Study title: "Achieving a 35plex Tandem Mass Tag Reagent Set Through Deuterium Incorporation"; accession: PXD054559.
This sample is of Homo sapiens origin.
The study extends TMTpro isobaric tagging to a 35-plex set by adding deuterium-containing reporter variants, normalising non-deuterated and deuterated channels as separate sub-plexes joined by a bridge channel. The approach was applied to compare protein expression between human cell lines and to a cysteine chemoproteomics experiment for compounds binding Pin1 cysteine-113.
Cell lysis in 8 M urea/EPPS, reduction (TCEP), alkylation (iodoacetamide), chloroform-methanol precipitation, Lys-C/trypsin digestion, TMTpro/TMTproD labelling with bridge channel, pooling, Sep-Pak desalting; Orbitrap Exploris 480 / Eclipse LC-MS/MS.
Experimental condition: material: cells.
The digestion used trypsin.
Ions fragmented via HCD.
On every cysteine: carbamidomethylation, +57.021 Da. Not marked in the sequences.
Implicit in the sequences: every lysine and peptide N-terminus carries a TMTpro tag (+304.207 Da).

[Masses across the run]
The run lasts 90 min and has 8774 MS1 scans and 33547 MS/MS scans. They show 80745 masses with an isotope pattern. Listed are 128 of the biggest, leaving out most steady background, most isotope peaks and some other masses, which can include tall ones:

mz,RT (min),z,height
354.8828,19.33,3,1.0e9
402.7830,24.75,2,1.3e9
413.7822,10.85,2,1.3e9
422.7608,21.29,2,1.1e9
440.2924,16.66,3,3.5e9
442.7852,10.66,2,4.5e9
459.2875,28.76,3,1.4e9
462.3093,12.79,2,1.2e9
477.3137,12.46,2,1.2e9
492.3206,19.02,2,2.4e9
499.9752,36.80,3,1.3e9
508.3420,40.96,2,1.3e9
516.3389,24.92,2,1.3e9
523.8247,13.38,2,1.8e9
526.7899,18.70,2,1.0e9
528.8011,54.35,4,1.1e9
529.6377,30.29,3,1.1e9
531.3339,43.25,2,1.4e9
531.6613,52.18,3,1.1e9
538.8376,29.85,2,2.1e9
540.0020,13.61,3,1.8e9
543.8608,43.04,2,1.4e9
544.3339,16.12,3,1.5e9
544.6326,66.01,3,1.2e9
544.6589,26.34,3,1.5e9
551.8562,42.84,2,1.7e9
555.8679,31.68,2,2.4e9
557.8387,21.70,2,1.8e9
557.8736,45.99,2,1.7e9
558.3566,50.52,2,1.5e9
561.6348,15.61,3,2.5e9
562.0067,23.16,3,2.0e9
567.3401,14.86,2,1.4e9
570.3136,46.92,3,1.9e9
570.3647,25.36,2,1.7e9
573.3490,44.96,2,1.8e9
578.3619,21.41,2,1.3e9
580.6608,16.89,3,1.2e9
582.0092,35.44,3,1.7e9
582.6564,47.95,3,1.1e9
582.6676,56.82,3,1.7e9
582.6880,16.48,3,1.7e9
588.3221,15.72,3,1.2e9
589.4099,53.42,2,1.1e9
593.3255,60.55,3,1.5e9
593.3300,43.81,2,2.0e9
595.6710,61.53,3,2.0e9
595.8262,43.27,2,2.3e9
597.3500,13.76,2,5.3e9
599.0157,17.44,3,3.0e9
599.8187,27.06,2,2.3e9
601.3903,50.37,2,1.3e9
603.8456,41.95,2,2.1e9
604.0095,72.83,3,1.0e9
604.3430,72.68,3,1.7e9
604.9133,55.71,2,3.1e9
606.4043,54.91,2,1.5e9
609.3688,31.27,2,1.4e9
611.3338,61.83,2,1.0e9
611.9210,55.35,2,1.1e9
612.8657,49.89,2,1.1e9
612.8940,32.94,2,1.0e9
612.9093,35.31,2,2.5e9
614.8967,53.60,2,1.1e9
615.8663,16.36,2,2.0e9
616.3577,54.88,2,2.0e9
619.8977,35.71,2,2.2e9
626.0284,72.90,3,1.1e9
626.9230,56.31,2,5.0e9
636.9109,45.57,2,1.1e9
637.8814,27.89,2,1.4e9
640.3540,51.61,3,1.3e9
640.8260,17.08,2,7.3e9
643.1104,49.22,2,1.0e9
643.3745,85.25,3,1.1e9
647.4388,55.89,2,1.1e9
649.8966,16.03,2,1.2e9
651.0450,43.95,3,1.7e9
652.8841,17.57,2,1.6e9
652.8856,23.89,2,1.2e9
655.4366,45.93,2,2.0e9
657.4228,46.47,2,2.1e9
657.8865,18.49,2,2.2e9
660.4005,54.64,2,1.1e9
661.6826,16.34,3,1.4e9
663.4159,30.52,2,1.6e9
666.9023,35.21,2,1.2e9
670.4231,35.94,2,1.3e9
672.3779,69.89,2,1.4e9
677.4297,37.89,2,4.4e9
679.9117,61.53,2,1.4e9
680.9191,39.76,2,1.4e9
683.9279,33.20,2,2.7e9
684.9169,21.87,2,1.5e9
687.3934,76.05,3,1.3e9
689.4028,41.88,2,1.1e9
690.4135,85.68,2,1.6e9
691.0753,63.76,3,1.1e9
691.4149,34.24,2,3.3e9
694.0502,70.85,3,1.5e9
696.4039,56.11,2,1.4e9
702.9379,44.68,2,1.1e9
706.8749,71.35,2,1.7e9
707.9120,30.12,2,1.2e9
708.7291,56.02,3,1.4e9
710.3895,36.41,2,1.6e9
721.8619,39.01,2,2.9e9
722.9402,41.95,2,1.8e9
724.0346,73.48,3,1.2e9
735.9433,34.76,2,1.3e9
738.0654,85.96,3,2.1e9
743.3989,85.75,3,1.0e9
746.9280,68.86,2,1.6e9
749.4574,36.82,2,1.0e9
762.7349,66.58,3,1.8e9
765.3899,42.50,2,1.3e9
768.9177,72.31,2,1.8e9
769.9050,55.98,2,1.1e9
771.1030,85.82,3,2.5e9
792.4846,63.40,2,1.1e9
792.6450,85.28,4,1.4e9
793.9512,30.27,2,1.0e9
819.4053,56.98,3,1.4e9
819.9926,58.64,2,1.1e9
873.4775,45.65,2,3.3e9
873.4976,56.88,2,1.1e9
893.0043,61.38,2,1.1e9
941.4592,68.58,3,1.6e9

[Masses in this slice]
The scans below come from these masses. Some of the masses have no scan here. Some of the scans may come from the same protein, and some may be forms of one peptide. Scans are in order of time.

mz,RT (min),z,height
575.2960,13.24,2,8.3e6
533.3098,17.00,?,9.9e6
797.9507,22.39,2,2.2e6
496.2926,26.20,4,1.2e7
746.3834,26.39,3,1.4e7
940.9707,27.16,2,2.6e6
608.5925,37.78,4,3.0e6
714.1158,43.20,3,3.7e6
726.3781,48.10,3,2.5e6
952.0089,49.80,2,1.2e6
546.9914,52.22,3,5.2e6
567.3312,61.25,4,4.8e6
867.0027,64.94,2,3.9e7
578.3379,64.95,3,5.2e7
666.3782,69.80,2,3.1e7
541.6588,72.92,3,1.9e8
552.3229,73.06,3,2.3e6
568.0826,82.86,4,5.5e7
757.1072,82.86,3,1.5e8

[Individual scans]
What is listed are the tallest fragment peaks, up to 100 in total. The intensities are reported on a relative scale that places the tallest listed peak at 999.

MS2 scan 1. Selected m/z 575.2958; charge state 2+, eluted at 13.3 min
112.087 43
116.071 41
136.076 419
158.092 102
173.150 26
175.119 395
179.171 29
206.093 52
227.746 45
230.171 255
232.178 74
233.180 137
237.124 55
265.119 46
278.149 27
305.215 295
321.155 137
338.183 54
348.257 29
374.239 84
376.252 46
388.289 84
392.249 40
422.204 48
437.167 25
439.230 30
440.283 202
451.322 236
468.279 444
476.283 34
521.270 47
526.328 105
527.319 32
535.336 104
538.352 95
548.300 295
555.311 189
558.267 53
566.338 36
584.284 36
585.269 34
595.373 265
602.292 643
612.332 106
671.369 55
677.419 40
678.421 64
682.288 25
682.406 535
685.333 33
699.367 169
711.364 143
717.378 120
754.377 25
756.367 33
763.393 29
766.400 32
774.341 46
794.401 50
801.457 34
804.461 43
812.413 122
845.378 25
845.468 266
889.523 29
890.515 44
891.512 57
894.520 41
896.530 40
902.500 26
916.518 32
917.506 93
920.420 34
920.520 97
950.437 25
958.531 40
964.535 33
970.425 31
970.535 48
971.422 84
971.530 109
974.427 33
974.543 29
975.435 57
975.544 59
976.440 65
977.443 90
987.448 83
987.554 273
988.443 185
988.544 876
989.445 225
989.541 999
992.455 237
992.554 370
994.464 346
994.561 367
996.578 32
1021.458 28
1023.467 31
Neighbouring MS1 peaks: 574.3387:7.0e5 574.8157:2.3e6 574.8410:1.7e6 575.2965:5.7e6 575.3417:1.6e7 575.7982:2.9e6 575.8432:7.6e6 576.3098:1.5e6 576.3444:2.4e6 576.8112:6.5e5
Ions assigned: 175.12 y(1); 338.18 y(2); 439.23 y(3); 602.29 y(4); 774.34 y(6); 376.25 b(1); 548.30 b(3); 711.36 b(4); 812.41 b(5); 158.09 y(1)-NH3; 321.16 y(2)-NH3; 422.20 y(3)-NH3; 584.28 y(4)-H2O; 585.27 y(4)-NH3; 794.40 b(5)-H2O; 348.26 a(1); 437.17 internal GDYT; 112.09 imm(R-NH3); 136.08 imm(Y); 305.22 cleaved tag
Top hit: AGDYTYR
Estimated confidence: 98%

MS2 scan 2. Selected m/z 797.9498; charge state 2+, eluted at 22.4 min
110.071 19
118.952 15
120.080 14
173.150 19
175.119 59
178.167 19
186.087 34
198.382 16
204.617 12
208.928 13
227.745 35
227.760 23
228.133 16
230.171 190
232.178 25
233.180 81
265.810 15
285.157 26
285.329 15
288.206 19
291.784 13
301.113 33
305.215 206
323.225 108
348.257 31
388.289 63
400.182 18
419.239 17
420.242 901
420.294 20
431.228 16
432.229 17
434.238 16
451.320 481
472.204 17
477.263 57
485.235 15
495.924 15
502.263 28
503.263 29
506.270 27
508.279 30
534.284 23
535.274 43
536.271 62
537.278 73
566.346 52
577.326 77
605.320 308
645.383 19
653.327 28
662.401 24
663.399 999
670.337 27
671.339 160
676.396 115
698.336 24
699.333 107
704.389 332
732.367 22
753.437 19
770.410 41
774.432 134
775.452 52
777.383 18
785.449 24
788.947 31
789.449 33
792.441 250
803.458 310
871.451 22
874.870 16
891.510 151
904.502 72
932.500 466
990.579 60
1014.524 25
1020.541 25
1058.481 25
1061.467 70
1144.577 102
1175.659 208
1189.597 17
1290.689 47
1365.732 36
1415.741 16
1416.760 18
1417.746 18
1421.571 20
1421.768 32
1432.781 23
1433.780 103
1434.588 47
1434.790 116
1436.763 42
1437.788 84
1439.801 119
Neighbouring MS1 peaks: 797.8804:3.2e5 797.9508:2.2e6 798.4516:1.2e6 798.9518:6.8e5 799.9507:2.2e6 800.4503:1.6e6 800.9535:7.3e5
Ions assigned: 451.32 y(1); 566.35 y(2); 663.40 y(3); 792.44 y(4); 891.51 y(5); 990.58 y(6); 1175.66 y(8); 420.24 b(1); 477.26 b(2); 605.32 b(3); 704.39 b(4); 803.46 b(5); 932.50 b(6); 1144.58 b(8); 645.38 y(3)-H2O; 774.43 y(4)-H2O; 785.45 b(5)-H2O; 577.33 a(3); 676.40 a(4); 904.50 a(6); 788.95 prec-H2O 2+; 186.09 internal GQ; 228.13 internal QV; 285.16 internal GQV; 305.22 cleaved tag; 789.45 prec-H2O 2+ iso1
Top hit: N(deam)GQVVEPDK
Estimated confidence: 99%

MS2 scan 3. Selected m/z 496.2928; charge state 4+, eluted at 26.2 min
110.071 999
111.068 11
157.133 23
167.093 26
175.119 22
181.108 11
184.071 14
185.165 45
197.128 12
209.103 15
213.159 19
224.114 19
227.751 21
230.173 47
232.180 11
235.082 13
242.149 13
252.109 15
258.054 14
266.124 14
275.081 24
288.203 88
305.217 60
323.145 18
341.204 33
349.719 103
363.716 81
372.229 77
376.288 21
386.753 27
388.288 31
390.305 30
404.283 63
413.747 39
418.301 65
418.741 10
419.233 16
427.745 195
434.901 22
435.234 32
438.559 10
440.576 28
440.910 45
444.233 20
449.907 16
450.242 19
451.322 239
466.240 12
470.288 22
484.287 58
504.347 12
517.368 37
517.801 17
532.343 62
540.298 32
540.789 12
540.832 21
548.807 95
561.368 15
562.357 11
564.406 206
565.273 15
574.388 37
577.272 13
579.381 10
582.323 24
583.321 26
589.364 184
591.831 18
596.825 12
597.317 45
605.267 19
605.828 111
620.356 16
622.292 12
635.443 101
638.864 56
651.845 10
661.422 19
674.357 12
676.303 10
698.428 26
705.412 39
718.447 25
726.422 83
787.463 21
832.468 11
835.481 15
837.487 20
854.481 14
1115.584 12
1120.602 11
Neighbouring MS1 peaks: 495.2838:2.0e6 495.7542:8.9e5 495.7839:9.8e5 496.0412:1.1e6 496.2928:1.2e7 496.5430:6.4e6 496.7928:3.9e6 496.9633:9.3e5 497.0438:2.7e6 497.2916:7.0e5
Ions assigned: 451.32 y(1); 564.41 y(2); 635.44 y(3); 386.75 y(4) 2+; 418.30 b(1); 532.34 b(2); 589.36 b(3); 726.42 b(4); 363.72 b(4) 2+; 854.48 b(5); 427.75 b(5) 2+; 484.29 b(6) 2+; 548.81 b(7) 2+; 605.83 b(8) 2+; 674.36 b(9) 2+; 449.91 b(9) 3+; 620.36 y(8)-NH3 2+; 418.74 b(5)-H2O 2+; 419.23 b(5)-NH3 2+; 540.30 b(7)-NH3 2+; 596.83 b(8)-H2O 2+; 597.32 b(8)-NH3 2+; 390.31 a(1); 504.35 a(2); 561.37 a(3); 698.43 a(4); 181.11 internal HA-CO; 209.10 internal HA; 224.11 internal NH-CO; 242.15 internal QL; 252.11 internal NH; 266.12 internal HQ; 323.15 internal GHQ; 110.07 imm(H); 305.22 cleaved tag; 450.24 b(9) 3+ iso1
Top hit: LNGHQLENHALK
Estimated confidence: 99%

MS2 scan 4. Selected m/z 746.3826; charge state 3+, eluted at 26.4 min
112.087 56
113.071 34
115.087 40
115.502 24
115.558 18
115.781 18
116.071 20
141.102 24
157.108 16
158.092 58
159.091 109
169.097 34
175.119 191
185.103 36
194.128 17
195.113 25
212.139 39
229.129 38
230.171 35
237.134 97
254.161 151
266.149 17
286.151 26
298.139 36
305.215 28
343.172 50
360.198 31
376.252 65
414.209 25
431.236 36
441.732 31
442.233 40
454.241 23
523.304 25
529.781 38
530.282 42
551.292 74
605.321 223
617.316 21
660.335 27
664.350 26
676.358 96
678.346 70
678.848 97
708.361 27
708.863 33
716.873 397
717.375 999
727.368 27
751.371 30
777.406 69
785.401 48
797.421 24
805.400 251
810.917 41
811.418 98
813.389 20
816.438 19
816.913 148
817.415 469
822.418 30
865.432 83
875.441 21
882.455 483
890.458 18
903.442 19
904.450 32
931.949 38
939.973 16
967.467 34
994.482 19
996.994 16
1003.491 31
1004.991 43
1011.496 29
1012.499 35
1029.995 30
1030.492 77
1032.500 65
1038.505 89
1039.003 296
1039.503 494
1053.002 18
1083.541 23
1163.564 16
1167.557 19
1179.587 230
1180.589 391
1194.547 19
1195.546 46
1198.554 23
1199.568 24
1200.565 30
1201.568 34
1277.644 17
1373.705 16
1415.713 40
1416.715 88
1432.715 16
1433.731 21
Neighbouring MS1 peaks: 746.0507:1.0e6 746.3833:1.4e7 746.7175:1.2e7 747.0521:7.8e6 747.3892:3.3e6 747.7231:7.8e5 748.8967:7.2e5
Ions assigned: 175.12 y(1); 360.20 y(4); 431.24 y(5); 617.32 y(6); 785.40 y(8); 882.46 y(9); 441.73 y(9) 2+; 1011.50 y(10); 1179.59 y(12); 716.87 y(14) 2+; 816.91 y(16) 2+; 376.25 b(1); 605.32 b(4); 676.36 b(5); 805.40 b(6); 529.78 b(8) 2+; 678.35 b(11) 2+; 810.92 b(14) 2+; 157.11 y(1)-H2O; 158.09 y(1)-NH3; 229.13 y(2)-NH3; 286.15 y(3)-NH3; 343.17 y(4)-NH3; 414.21 y(5)-NH3; 865.43 y(9)-NH3; 994.48 y(10)-NH3; 1415.71 y(14)-NH3; 708.36 y(14)-NH3 2+; 777.41 a(6); 266.15 internal PPA; 298.14 internal AEP; 454.24 internal AEPR; 551.29 internal PRPAE; 112.09 imm(R-NH3); 159.09 imm(W); 305.22 cleaved tag; 530.28 b(8) 2+ iso1; 678.85 b(11) 2+ iso1; 708.86 y(14)-NH3 2+ iso1; 1012.50 y(10) iso1
Top hit: AGGDAEPRPAEPPAWAGGAR
Estimated confidence: 99%

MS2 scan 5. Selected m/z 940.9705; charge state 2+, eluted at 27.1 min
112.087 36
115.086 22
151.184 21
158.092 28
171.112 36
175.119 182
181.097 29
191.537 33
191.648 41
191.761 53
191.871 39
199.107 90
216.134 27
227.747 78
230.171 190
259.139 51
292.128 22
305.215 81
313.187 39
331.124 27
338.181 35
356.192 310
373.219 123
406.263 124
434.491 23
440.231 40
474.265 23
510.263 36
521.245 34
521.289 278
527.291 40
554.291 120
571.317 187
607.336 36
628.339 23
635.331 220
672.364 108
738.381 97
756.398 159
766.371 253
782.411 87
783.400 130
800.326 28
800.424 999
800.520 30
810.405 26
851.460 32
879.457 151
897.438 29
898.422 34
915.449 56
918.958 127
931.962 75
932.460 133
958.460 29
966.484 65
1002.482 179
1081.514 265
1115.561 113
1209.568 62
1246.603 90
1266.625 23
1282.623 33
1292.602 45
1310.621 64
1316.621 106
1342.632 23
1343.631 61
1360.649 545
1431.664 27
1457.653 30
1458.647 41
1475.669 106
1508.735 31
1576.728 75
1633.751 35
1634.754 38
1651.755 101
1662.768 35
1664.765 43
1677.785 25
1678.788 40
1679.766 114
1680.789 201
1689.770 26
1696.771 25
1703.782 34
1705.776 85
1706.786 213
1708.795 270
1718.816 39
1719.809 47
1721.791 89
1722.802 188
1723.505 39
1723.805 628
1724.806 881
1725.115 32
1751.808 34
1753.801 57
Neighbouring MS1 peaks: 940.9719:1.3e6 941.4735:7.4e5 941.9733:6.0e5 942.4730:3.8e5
Ions assigned: 175.12 y(1); 373.22 y(3); 474.27 y(4); 571.32 y(5); 672.36 y(6); 800.42 y(7); 915.45 y(8); 1002.48 y(9); 1115.56 y(10); 1246.60 y(11); 1360.65 y(12); 1475.67 y(13); 406.26 b(1); 521.29 b(2); 635.33 b(3); 766.37 b(4); 879.46 b(5); 966.48 b(6); 1081.51 b(7); 1209.57 b(8); 1310.62 b(9); 1508.74 b(11); 158.09 y(1)-NH3; 259.14 y(2)-NH3; 356.19 y(3)-NH3; 554.29 y(5)-NH3; 782.41 y(7)-H2O; 783.40 y(7)-NH3; 897.44 y(8)-H2O; 898.42 y(8)-NH3; 1342.63 y(12)-H2O; 1343.63 y(12)-NH3; 1457.65 y(13)-H2O; 1458.65 y(13)-NH3; 1292.60 b(9)-H2O; 607.34 a(3); 738.38 a(4); 851.46 a(5); 1282.62 a(9); 931.96 prec-H2O 2+; 932.46 prec-NH3 2+; 171.11 internal TP-CO; 181.10 internal TP-H2O; 199.11 internal TP; 331.12 internal SDQ; 112.09 imm(R-NH3); 305.22 cleaved tag
Top hit: TDNMLSDQTPTPTR
Estimated confidence: 99%

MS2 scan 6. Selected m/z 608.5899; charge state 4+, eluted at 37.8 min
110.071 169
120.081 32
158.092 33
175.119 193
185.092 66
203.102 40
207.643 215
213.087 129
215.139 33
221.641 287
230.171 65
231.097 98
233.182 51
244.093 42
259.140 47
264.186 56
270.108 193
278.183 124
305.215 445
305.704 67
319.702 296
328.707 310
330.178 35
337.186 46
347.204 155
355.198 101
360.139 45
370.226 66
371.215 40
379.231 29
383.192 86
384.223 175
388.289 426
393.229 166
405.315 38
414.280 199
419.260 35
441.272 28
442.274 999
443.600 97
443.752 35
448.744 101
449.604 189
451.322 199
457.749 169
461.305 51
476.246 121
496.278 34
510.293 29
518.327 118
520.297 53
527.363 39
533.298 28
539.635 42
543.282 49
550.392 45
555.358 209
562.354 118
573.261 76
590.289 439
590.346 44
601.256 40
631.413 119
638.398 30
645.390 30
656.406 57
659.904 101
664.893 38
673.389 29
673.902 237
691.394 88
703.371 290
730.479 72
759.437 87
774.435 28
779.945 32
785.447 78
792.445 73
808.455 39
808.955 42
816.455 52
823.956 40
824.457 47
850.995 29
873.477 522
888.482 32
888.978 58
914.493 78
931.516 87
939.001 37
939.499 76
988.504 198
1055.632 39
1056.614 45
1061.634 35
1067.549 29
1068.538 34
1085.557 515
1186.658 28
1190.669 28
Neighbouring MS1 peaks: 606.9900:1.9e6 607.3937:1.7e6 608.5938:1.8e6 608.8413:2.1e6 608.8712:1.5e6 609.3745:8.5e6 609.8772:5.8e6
Ions assigned: 175.12 y(1); 347.20 y(3); 476.25 y(4); 590.29 y(5); 703.37 y(6); 816.46 y(7); 873.48 y(8); 988.50 y(9); 1085.56 y(10); 543.28 y(10) 2+; 759.44 y(11) 2+; 823.96 y(12) 2+; 888.48 y(13) 2+; 939.00 y(14) 2+; 442.27 b(1); 221.64 b(1) 2+; 555.36 b(2); 278.18 b(2) 2+; 656.41 b(3); 328.71 b(3) 2+; 785.45 b(4); 393.23 b(4) 2+; 914.49 b(5); 457.75 b(5) 2+; 673.90 b(6) 2+; 449.60 b(6) 3+; 779.95 b(8) 2+; 520.30 b(8) 3+; 808.46 b(9) 2+; 158.09 y(1)-NH3; 259.14 y(2)-NH3; 330.18 y(3)-NH3; 573.26 y(5)-NH3; 1067.55 y(10)-H2O; 1068.54 y(10)-NH3; 638.40 b(3)-H2O; 319.70 b(3)-H2O 2+; 384.22 b(4)-H2O 2+; 448.74 b(5)-H2O 2+; 664.89 b(6)-H2O 2+; 414.28 a(1); 527.36 a(2); 185.09 internal PD-CO; 203.10 internal TE-CO; 213.09 internal PD; 215.14 internal LT; 231.10 internal TE; 244.09 internal NE; 270.11 internal PDG; 360.14 internal TEE; 383.19 internal PDGL; 496.28 internal PDGLI; 562.35 internal EK; 645.39 internal KPD; 673.39 internal EEK-H2O; 691.39 internal EEK; 774.44 internal EKPD; 792.45 internal TEEK; 110.07 imm(H); 305.22 cleaved tag; 808.96 b(9) 2+ iso1; 824.46 y(12) 2+ iso1; 888.98 y(13) 2+ iso1; 939.50 y(14) 2+ iso1
Top hit: HLTEEKPDGLINEATR
Estimated confidence: 99%

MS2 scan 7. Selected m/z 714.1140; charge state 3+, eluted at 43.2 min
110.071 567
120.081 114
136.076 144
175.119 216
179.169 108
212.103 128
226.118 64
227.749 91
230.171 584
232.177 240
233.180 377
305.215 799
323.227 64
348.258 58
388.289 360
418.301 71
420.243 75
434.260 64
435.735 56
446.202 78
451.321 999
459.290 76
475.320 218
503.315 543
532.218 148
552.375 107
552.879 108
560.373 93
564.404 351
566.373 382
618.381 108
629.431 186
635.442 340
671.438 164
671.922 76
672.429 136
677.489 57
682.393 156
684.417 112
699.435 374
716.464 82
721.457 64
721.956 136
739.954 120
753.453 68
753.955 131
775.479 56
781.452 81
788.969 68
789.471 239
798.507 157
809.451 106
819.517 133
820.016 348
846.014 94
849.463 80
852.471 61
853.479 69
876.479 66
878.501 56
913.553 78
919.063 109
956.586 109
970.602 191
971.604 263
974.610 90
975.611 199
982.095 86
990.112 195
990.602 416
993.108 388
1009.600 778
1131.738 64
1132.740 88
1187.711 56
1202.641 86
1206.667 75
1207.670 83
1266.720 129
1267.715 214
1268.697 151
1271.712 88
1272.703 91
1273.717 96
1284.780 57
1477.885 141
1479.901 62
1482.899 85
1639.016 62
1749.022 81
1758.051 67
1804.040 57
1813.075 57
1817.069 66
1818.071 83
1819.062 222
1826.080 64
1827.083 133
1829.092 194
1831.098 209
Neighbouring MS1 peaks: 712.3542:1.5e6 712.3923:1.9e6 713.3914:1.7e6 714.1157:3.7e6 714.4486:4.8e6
Ions assigned: 451.32 y(1); 564.40 y(2); 635.44 y(3); 798.51 y(4); 1009.60 y(6); 721.46 y(7) 2+; 819.52 y(9) 2+; 503.32 b(2); 699.44 b(4); 1131.74 b(5); 566.37 b(5) 2+; 671.92 b(7) 2+; 753.45 b(8) 2+; 788.97 b(9) 2+; 475.32 a(2); 671.44 a(4); 446.20 internal PNYA; 629.43 internal PVK; 136.08 imm(Y); 305.22 cleaved tag; 1132.74 b(5) iso1
Top hit: PTPVKPNYALK
Estimated confidence: 99%

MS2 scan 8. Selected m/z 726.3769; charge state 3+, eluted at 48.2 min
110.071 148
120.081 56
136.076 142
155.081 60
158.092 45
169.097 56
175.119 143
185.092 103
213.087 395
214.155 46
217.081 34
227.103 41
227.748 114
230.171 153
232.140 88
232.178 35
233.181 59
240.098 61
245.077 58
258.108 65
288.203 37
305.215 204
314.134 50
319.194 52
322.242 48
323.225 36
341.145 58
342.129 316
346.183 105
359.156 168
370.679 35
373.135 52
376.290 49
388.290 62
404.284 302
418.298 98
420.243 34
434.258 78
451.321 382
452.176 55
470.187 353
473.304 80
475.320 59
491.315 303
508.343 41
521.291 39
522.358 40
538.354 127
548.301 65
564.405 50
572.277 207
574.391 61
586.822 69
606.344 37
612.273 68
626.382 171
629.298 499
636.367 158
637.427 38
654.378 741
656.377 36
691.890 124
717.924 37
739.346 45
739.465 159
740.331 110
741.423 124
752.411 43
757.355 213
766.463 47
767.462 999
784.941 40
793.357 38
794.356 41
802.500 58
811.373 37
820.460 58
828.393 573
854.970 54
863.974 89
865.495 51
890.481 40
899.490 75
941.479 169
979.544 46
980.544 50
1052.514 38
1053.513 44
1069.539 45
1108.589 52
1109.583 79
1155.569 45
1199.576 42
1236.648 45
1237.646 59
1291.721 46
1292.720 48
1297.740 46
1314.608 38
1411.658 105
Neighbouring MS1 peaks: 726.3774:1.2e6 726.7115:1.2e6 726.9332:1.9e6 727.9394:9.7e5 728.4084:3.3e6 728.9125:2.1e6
Ions assigned: 175.12 y(1); 232.14 y(2); 346.18 y(3); 572.28 y(5); 629.30 y(6); 757.36 y(7); 828.39 y(8); 941.48 y(9); 1069.54 y(10); 404.28 b(1); 491.32 b(2); 654.38 b(3); 767.46 b(4); 979.54 b(6); 1108.59 b(7); 1236.65 b(8); 158.09 y(1)-NH3; 612.27 y(6)-NH3; 739.35 y(7)-H2O; 740.33 y(7)-NH3; 811.37 y(8)-NH3; 1052.51 y(10)-NH3; 473.30 b(2)-H2O; 636.37 b(3)-H2O; 376.29 a(1); 626.38 a(3); 739.47 a(4); 155.08 internal GP; 185.09 internal PD-CO; 213.09 internal PD; 217.08 internal DE-CO; 227.10 internal PE; 240.10 internal EQ-H2O; 245.08 internal DE; 258.11 internal EQ; 341.15 internal PEN; 342.13 internal PDE; 373.14 internal DEQ; 470.19 internal PDEQ; 136.08 imm(Y); 305.22 cleaved tag; 980.54 b(6) iso1; 1053.51 y(10)-NH3 iso1; 1237.65 b(8) iso1
Top hit: VSYIPDEQIAQGPENGR
Estimated confidence: 99%

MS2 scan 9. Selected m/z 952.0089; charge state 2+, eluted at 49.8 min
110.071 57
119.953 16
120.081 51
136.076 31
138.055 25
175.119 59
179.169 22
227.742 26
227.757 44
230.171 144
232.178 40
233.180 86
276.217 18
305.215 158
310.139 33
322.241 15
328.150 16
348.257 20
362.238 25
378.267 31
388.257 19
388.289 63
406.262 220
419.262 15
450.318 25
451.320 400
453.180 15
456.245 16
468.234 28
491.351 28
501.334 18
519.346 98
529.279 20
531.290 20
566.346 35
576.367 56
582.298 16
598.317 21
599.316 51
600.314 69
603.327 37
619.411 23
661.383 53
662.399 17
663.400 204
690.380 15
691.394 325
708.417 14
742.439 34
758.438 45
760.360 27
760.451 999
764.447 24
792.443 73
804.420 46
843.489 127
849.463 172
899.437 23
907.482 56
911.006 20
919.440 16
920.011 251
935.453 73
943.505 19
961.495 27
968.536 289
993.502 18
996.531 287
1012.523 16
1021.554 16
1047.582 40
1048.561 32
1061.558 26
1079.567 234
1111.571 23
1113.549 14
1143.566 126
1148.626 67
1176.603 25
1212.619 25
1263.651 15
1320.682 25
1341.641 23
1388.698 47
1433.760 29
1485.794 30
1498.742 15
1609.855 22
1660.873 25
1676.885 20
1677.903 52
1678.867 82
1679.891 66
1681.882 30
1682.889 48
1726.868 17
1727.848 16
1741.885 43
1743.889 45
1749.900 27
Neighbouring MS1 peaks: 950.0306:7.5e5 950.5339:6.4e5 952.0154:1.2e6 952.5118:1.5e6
Ions assigned: 451.32 y(1); 566.35 y(2); 663.40 y(3); 760.45 y(4); 907.48 y(5); 1111.57 y(7); 1212.62 y(8); 406.26 b(1); 519.35 b(2); 576.37 b(3); 691.39 b(4); 792.44 b(5); 849.46 b(6); 996.53 b(7); 1143.57 b(8); 742.44 y(4)-H2O; 843.49 y(5)-CH4SO; 1047.58 y(7)-CH4SO; 1148.63 y(8)-CH4SO; 1263.65 y(9)-CH4SO; 1320.68 y(10)-CH4SO; 1433.76 y(11)-CH4SO; 501.33 b(2)-H2O; 1079.57 b(8)-CH4SO; 1388.70 b(11)-CH4SO; 378.27 a(1); 491.35 a(2); 764.45 a(5); 968.54 a(7); 920.01 prec-CH4SO 2+; 310.14 internal PPD; 453.18 internal TGFM(ox); 120.08 imm(F); 305.22 cleaved tag
Top hit: TLGDTGFM(ox)PPDK
Estimated confidence: 99%

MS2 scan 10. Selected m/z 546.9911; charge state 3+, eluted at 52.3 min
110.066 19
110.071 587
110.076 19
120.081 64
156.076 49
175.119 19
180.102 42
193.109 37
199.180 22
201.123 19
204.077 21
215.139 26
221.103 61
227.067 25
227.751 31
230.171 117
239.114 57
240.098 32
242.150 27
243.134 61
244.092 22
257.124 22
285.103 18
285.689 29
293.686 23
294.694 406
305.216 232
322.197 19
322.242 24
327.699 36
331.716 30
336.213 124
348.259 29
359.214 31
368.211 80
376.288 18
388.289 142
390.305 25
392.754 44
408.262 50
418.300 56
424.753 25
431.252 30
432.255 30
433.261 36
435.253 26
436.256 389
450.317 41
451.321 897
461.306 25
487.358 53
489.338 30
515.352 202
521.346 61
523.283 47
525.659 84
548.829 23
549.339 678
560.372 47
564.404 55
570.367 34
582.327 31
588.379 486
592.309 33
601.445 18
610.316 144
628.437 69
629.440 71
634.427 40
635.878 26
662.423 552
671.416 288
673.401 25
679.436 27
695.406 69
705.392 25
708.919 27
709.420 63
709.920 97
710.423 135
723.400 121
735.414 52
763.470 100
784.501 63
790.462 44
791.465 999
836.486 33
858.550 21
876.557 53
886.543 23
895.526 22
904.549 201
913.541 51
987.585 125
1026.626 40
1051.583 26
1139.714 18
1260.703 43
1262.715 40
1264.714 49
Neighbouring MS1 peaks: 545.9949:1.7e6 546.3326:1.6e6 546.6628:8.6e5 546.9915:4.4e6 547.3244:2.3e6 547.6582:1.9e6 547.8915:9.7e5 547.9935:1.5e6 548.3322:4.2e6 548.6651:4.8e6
Ions assigned: 451.32 y(1); 588.38 y(2); 294.69 y(2) 2+; 735.41 y(3); 368.21 y(3) 2+; 424.75 y(4) 2+; 436.26 b(1); 549.34 b(2); 662.42 b(3); 791.47 b(4); 904.55 b(5); 1051.58 b(6); 570.37 y(2)-H2O; 671.42 y(3)-CH4SO; 336.21 y(3)-CH4SO 2+; 784.50 y(4)-CH4SO; 392.75 y(4)-CH4SO 2+; 913.54 y(5)-CH4SO; 1026.63 y(6)-CH4SO; 1139.71 y(7)-CH4SO; 886.54 b(5)-H2O; 987.59 b(6)-CH4SO; 408.26 a(1); 521.35 a(2); 634.43 a(3); 763.47 a(4); 876.56 a(5); 525.66 prec-CH4SO 3+; 215.14 internal LE-CO; 243.13 internal LE; 285.10 internal M(ox)H; 110.07 imm(H); 305.22 cleaved tag
Top hit: MILEIM(ox)HK
Estimated confidence: 99%

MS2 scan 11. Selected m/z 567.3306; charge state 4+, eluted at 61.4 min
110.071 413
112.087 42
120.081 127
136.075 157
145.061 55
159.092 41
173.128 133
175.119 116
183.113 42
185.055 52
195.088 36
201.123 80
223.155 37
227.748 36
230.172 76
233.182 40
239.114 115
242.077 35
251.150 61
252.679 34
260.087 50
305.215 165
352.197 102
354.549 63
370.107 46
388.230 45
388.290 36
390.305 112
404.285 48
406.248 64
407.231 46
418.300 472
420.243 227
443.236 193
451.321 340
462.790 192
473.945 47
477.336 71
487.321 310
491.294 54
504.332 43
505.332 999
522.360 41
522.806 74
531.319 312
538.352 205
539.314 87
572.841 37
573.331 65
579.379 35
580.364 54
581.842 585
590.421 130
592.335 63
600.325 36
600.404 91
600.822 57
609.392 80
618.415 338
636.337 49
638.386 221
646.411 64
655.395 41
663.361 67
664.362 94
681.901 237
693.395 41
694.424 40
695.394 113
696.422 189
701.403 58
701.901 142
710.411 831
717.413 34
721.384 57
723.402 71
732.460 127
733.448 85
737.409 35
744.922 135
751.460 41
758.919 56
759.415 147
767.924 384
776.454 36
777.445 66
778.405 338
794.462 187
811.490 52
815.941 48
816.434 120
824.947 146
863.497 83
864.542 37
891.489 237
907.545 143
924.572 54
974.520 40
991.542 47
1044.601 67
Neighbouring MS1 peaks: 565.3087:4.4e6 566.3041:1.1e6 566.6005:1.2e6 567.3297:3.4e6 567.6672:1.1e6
Ions assigned: 175.12 y(1); 443.24 y(4); 811.49 y(7); 406.25 y(7) 2+; 924.57 y(8); 462.79 y(8) 2+; 531.32 y(9) 2+; 354.55 y(9) 3+; 581.84 y(10) 2+; 388.23 y(10) 3+; 638.39 y(11) 2+; 681.90 y(12) 2+; 710.41 y(13) 2+; 473.95 y(13) 3+; 767.92 y(14) 2+; 824.95 y(15) 2+; 418.30 b(1); 505.33 b(2); 618.42 b(3); 732.46 b(4); 991.54 b(7); 695.39 y(6)-NH3; 794.46 y(7)-NH3; 907.55 y(8)-NH3; 1044.60 y(9)-NH3; 522.81 y(9)-NH3 2+; 572.84 y(10)-H2O 2+; 573.33 y(10)-NH3 2+; 701.40 y(13)-H2O 2+; 701.90 y(13)-NH3 2+; 758.92 y(14)-H2O 2+; 759.42 y(14)-NH3 2+; 815.94 y(15)-H2O 2+; 816.43 y(15)-NH3 2+; 487.32 b(2)-H2O; 600.40 b(3)-H2O; 390.31 a(1); 477.34 a(2); 590.42 a(3); 145.06 internal GS; 173.13 internal SL-CO; 183.11 internal SL-H2O; 201.12 internal SL; 223.16 internal HL-CO; 239.11 internal TH; 242.08 internal N(deam)GS-H2O; 251.15 internal HL; 260.09 internal N(deam)GS; 352.20 internal ITH; 110.07 imm(H); 112.09 imm(R-NH3); 305.22 cleaved tag
Top hit: LSLNN(deam)GSITHLVIRPNGR
Estimated confidence: 98%

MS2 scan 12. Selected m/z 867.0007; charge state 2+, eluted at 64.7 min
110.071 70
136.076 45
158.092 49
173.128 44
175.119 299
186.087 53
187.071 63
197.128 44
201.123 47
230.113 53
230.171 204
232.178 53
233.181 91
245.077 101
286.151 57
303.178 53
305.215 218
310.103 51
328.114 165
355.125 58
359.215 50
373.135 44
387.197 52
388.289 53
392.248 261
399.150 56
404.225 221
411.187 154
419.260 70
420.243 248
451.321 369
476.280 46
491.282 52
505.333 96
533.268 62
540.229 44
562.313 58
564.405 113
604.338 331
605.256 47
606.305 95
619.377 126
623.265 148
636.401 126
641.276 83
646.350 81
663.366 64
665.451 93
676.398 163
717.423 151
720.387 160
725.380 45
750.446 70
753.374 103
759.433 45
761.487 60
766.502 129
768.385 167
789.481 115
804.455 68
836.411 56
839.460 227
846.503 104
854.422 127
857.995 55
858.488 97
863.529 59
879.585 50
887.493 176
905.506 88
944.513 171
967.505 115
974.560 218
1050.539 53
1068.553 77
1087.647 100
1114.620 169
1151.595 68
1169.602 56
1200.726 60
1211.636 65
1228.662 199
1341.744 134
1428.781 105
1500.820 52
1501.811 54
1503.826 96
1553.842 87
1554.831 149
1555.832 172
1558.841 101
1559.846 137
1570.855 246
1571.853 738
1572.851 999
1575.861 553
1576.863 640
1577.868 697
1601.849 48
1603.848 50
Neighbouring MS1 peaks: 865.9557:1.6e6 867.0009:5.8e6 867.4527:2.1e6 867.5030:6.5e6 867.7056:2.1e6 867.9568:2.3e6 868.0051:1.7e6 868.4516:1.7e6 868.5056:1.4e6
Ions assigned: 175.12 y(1); 303.18 y(2); 404.23 y(3); 533.27 y(4); 646.35 y(5); 759.43 y(6); 887.49 y(7); 944.51 y(8); 1114.62 y(10); 1228.66 y(11); 1341.74 y(12); 392.25 b(1); 505.33 b(2); 619.38 b(3); 676.40 b(4); 789.48 b(5); 846.50 b(6); 974.56 b(7); 1087.65 b(8); 1200.73 b(9); 158.09 y(1)-NH3; 286.15 y(2)-NH3; 387.20 y(3)-NH3; 1211.64 y(11)-NH3; 761.49 a(5); 858.00 prec-H2O 2+; 858.49 prec-NH3 2+; 305.22 cleaved tag
Top hit: SINGLGQILETQR
Estimated confidence: 99%

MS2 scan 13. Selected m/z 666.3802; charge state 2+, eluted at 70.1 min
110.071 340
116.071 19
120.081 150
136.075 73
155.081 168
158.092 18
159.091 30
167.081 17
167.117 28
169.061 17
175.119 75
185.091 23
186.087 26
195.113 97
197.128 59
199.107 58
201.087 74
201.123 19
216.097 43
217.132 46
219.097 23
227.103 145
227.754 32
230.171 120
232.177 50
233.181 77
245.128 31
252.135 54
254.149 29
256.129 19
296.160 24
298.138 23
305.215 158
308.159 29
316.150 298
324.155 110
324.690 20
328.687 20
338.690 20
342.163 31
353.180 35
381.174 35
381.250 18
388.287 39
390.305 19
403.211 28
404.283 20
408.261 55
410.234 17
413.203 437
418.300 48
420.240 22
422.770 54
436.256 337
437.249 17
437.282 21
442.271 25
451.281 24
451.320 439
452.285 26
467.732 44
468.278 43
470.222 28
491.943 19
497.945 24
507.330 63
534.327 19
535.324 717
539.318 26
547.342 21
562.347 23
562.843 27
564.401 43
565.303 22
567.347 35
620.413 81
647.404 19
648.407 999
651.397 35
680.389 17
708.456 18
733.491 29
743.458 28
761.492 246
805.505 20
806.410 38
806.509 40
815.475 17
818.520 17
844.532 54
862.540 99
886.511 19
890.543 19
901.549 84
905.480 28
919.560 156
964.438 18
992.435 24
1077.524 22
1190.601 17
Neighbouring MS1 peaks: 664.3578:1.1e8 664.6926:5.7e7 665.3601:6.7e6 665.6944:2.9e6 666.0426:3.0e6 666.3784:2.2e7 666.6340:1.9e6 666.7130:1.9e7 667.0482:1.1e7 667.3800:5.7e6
Ions assigned: 219.10 y(2); 316.15 y(3); 413.20 y(4); 470.22 y(5); 436.26 b(1); 535.32 b(2); 648.41 b(3); 761.49 b(4); 862.54 b(5); 919.56 b(6); 201.09 y(2)-H2O; 298.14 y(3)-H2O; 844.53 b(5)-H2O; 901.55 b(6)-H2O; 408.26 a(1); 507.33 a(2); 620.41 a(3); 155.08 internal GP; 167.12 internal PP-CO; 195.11 internal PP; 199.11 internal PE-CO; 227.10 internal PE; 252.14 internal GPP; 256.13 internal TGP; 324.16 internal PPE; 353.18 internal TGPP; 381.17 internal GPPE; 305.22 cleaved tag
Top hit: MVIITGPPEA
Estimated confidence: 99%

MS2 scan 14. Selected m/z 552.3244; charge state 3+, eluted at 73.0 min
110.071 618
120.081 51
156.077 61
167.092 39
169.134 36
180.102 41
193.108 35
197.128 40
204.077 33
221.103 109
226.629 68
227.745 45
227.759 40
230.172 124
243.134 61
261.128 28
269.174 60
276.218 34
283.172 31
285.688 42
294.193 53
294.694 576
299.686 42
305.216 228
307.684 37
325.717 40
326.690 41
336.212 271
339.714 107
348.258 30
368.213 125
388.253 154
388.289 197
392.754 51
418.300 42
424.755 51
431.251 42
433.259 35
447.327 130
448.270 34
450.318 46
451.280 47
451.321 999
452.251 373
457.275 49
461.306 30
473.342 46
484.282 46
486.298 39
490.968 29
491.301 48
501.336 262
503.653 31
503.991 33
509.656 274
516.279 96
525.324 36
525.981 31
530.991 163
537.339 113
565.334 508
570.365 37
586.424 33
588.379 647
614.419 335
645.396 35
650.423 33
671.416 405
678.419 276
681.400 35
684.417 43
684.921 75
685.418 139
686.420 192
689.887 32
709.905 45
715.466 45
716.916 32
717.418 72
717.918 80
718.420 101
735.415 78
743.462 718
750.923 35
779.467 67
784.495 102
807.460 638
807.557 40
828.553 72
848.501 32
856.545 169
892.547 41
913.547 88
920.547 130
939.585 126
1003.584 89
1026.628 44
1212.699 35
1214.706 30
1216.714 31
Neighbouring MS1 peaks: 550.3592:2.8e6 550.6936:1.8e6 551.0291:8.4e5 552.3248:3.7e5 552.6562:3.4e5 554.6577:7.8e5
Compared with scan 10, this peptide measures about 16.00 Da heavier. The peaks in common include scan 10's y(1), y(2), y(2) 2+, y(3), y(3) 2+ and y(4) 2+. Shifted by that mass: scan 10's b(1) to 452.25, b(2) to 565.33, b(3) to 678.42, b(4) to 807.46, b(5) to 920.55.
Ions assigned: 451.32 y(1); 588.38 y(2); 294.69 y(2) 2+; 735.42 y(3); 368.21 y(3) 2+; 848.50 y(4); 424.76 y(4) 2+; 452.25 b(1); 565.33 b(2); 678.42 b(3); 807.46 b(4); 920.55 b(5); 671.42 y(3)-CH4SO; 336.21 y(3)-CH4SO 2+; 392.75 y(4)-CH4SO 2+; 913.55 y(5)-CH4SO; 1026.63 y(6)-CH4SO; 501.34 b(2)-CH4SO; 614.42 b(3)-CH4SO; 743.46 b(4)-CH4SO; 856.55 b(5)-CH4SO; 1003.58 b(6)-CH4SO; 537.34 a(2); 650.42 a(3); 779.47 a(4); 892.55 a(5); 530.99 prec-CH4SO 3+; 243.13 internal LE; 261.13 internal IM(ox); 110.07 imm(H); 305.22 cleaved tag
Top hit: M(ox)ILEIM(ox)HK
Estimated confidence: 99%

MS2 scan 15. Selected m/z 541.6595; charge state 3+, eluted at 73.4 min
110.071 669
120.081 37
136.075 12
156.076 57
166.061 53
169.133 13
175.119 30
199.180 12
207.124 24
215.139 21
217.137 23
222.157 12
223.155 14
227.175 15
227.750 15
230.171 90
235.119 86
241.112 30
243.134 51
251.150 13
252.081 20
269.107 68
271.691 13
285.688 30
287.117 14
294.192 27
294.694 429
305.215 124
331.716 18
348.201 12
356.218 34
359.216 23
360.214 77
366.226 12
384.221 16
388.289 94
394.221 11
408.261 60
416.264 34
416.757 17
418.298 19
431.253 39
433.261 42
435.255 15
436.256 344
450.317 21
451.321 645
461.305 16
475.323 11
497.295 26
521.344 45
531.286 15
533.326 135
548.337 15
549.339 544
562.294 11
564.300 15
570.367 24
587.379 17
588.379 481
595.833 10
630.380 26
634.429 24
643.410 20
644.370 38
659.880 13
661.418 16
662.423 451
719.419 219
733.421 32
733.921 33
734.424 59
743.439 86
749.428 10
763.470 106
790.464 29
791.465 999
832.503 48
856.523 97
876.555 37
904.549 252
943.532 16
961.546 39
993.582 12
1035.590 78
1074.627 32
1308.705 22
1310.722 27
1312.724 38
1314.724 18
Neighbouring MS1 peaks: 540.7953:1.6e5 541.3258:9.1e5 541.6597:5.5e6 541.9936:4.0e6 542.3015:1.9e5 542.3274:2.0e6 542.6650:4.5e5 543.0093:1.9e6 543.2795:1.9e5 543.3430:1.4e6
Compared with scan 10, this peptide measures about 15.99 Da lighter. Recurring here: scan 10's b(1), b(2), b(3), b(4), b(5), y(1), y(2) and y(2) 2+. Moved by the same mass, divided by the ion's charge: scan 10's b(6) to 1035.59, y(3) to 719.42, y(3) 2+ to 360.21, y(4) 2+ to 416.76.
Ions assigned: 451.32 y(1); 588.38 y(2); 294.69 y(2) 2+; 719.42 y(3); 360.21 y(3) 2+; 832.50 y(4); 416.76 y(4) 2+; 961.55 y(5); 1074.63 y(6); 436.26 b(1); 549.34 b(2); 662.42 b(3); 791.47 b(4); 904.55 b(5); 1035.59 b(6); 570.37 y(2)-H2O; 943.53 y(5)-H2O; 408.26 a(1); 521.34 a(2); 634.43 a(3); 763.47 a(4); 876.56 a(5); 199.18 internal IL-CO; 215.14 internal LE-CO; 227.18 internal IL; 241.11 internal MH-CO; 243.13 internal LE; 269.11 internal MH; 356.22 internal ILE; 110.07 imm(H); 305.22 cleaved tag
Top hit: MILEIMHK
Estimated confidence: 99%

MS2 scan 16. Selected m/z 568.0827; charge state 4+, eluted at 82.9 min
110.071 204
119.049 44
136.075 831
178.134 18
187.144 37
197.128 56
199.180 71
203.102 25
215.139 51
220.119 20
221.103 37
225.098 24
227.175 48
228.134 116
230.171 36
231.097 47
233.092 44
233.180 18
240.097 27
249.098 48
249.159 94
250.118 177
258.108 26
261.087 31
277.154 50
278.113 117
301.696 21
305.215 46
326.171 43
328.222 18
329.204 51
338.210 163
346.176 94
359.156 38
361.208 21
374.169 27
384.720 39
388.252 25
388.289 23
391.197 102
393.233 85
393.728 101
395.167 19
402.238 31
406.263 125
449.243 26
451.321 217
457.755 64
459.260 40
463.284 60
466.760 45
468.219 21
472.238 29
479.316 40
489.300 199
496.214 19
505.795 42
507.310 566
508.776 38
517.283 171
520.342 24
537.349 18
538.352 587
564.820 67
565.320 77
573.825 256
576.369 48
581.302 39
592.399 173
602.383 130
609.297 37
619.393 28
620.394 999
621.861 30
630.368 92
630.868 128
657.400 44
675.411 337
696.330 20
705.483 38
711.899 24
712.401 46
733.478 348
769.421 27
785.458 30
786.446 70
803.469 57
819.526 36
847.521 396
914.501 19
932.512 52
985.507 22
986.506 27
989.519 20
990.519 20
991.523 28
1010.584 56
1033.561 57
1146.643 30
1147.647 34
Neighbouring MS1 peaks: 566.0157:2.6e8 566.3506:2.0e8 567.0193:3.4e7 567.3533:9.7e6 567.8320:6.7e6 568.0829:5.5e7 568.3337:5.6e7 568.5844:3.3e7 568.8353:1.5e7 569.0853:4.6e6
Ions assigned: 451.32 y(1); 538.35 y(2); 675.41 y(3); 338.21 y(3) 2+; 803.47 y(4); 402.24 y(4) 2+; 932.51 y(5); 466.76 y(5) 2+; 1033.56 y(6); 517.28 y(6) 2+; 1146.64 y(7); 573.83 y(7) 2+; 630.37 y(8) 2+; 711.90 y(9) 2+; 406.26 b(1); 507.31 b(2); 620.39 b(3); 733.48 b(4); 847.52 b(5); 1010.58 b(6); 520.34 y(2)-H2O; 657.40 y(3)-H2O; 329.20 y(3)-H2O 2+; 785.46 y(4)-H2O; 786.45 y(4)-NH3; 393.23 y(4)-H2O 2+; 393.73 y(4)-NH3 2+; 914.50 y(5)-H2O; 457.76 y(5)-H2O 2+; 564.82 y(7)-H2O 2+; 489.30 b(2)-H2O; 602.38 b(3)-H2O; 479.32 a(2); 592.40 a(3); 705.48 a(4); 819.53 a(5); 187.14 internal TL-CO; 197.13 internal TL-H2O; 199.18 internal LL-CO; 203.10 internal TE-CO; 215.14 internal TL; 225.10 internal HS; 227.18 internal LL; 228.13 internal LN; 231.10 internal TE; 240.10 internal EQ-H2O; 249.16 internal YI-CO; 250.12 internal NY-CO; 258.11 internal EQ; 277.15 internal YI; 278.11 internal NY; 328.22 internal TLL; 359.16 internal TEQ; 391.20 internal LNY; 395.17 internal EQH; 472.24 internal LTEQ; 496.21 internal TEQH; 110.07 imm(H); 136.08 imm(Y); 305.22 cleaved tag; 565.32 y(7)-H2O 2+ iso1; 630.87 y(8) 2+ iso1; 1147.65 y(7) iso1
Top hit: TTLLNYILTEQHSK
Estimated confidence: 99%

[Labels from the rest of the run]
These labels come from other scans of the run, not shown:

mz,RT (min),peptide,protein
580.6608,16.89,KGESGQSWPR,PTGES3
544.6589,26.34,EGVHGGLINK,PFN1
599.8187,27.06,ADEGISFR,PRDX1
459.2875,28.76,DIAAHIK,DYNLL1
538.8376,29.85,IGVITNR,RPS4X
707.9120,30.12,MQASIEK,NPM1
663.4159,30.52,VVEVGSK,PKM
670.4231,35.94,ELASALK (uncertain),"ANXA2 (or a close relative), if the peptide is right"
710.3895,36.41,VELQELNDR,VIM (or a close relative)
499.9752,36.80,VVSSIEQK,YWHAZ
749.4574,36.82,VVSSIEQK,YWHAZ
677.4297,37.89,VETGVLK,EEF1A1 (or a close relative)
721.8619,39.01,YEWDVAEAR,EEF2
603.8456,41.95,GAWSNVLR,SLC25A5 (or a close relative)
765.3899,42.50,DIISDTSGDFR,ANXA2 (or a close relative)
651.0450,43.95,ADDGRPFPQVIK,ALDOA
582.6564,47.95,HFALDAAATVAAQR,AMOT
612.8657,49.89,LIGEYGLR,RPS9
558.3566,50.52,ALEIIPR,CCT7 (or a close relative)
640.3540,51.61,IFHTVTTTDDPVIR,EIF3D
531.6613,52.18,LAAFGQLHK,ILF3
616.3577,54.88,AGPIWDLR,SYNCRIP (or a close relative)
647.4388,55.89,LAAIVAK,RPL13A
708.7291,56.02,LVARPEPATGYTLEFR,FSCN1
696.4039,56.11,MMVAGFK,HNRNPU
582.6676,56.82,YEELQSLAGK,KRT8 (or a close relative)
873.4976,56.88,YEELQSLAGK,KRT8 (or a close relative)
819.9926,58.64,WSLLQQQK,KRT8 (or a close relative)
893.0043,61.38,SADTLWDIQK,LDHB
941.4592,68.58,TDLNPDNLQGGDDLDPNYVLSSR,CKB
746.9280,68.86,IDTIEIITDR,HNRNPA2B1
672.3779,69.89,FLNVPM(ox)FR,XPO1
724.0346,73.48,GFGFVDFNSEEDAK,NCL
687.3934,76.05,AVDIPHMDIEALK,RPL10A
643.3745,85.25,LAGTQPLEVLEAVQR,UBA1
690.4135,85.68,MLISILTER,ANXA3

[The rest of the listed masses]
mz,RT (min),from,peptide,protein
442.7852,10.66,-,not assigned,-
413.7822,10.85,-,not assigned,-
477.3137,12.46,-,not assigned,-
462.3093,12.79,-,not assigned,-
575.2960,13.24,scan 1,AGDYTYR,ZC3H7B
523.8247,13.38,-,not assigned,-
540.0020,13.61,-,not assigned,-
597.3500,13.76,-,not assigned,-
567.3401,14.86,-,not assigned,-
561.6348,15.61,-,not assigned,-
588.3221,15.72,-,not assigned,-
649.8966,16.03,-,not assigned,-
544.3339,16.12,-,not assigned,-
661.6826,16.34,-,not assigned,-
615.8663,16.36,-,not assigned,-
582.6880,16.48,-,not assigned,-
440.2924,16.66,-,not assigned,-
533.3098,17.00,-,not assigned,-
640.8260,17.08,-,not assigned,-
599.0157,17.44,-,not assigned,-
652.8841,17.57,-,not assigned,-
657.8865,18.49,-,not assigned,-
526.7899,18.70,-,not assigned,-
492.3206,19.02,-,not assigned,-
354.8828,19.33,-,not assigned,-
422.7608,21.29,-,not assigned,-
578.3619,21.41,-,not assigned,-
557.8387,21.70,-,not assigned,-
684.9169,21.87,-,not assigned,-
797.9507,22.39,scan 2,N(deam)GQVVEPDK,ZC3H7B
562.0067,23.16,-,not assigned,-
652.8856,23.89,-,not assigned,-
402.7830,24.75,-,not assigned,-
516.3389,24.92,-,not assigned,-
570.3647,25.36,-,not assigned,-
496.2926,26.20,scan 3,LNGHQLENHALK,IGF2BP1
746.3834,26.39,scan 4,AGGDAEPRPAEPPAWAGGAR,PGAM5
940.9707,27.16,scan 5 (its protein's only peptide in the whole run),TDNMLSDQTPTPTR,CREB5 (rests on one peptide)
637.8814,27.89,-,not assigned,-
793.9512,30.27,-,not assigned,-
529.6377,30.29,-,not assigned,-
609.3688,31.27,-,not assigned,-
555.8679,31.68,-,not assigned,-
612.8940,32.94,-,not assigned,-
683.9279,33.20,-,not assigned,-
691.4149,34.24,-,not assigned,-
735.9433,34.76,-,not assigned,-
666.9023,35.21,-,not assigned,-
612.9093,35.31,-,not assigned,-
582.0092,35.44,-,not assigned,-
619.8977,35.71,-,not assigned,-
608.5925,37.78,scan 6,HLTEEKPDGLINEATR,ZNG1E (or a close relative)
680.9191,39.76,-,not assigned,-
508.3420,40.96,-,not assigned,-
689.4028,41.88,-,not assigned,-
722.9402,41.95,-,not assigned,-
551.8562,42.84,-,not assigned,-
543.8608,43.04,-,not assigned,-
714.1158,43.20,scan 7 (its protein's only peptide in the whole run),PTPVKPNYALK,WDR5 (rests on one peptide)
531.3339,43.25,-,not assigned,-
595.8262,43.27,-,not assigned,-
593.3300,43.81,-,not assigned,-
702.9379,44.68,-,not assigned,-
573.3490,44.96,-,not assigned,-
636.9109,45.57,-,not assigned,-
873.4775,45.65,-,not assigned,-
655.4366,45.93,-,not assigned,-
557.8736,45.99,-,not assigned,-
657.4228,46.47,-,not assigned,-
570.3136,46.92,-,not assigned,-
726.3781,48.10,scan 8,VSYIPDEQIAQGPENGR,IGF2BP1
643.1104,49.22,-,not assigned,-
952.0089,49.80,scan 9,TLGDTGFM(ox)PPDK,PGAM5
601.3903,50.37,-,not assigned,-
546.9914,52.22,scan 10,MILEIM(ox)HK,IGF2BP1
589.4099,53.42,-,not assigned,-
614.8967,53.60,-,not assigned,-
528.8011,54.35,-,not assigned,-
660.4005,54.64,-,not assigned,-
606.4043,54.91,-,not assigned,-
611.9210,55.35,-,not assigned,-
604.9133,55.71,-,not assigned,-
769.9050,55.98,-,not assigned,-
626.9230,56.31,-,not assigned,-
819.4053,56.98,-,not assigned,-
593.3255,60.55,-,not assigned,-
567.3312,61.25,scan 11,LSLNN(deam)GSITHLVIRPNGR,PGAM5
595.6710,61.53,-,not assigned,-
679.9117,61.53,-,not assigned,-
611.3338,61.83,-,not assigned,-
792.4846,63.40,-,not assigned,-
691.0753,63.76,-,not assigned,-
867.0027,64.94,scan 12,SINGLGQILETQR,ZNG1E (or a close relative)
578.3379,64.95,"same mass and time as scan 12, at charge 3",SINGLGQILETQR,ZNG1E (or a close relative)
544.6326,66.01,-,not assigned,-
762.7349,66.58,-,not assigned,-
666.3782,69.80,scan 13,MVIITGPPEA,IGF2BP1 (or a close relative)
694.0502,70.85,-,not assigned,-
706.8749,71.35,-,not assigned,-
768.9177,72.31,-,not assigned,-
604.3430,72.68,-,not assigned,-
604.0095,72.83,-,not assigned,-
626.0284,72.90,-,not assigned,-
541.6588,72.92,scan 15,MILEIMHK,IGF2BP1
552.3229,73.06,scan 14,M(ox)ILEIM(ox)HK,IGF2BP1
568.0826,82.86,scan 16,TTLLNYILTEQHSK,ZNG1E (or a close relative)
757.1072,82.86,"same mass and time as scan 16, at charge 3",TTLLNYILTEQHSK,ZNG1E (or a close relative)
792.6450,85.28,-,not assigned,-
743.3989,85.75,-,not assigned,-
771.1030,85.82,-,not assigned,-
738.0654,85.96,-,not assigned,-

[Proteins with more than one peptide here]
- Scans 1 and 2: 2 peptides of Zinc finger CCCH domain-containing protein 7B (ZC3H7B, Q9UGR2). These scans cover residues 436-442 and 703-711 of its 977 residues.
- Scans 3, 8, 10, 13, 14 and 15: 4 peptides of Insulin-like growth factor 2 mRNA-binding protein 1 (IGF2BP1, Q9NZI8). These scans cover residues 139-167, 259-266 and 453-462 of its 577 residues. 1 of the peptides could also come from a close relative.
- Scans 4, 9 and 11: 3 peptides of Serine/threonine-protein phosphatase PGAM5, mitochondrial (PGAM5, Q96HS1). These scans cover residues 33-52, 252-269 and 274-285 of its 289 residues.
- Scans 6, 12 and 16: 3 peptides of Zinc-regulated GTPase metalloprotein activator 1E (ZNG1E, Q5RIA9). These scans cover residues 56-69, 177-192 and 222-234 of its 395 residues. Each could also come from a close relative.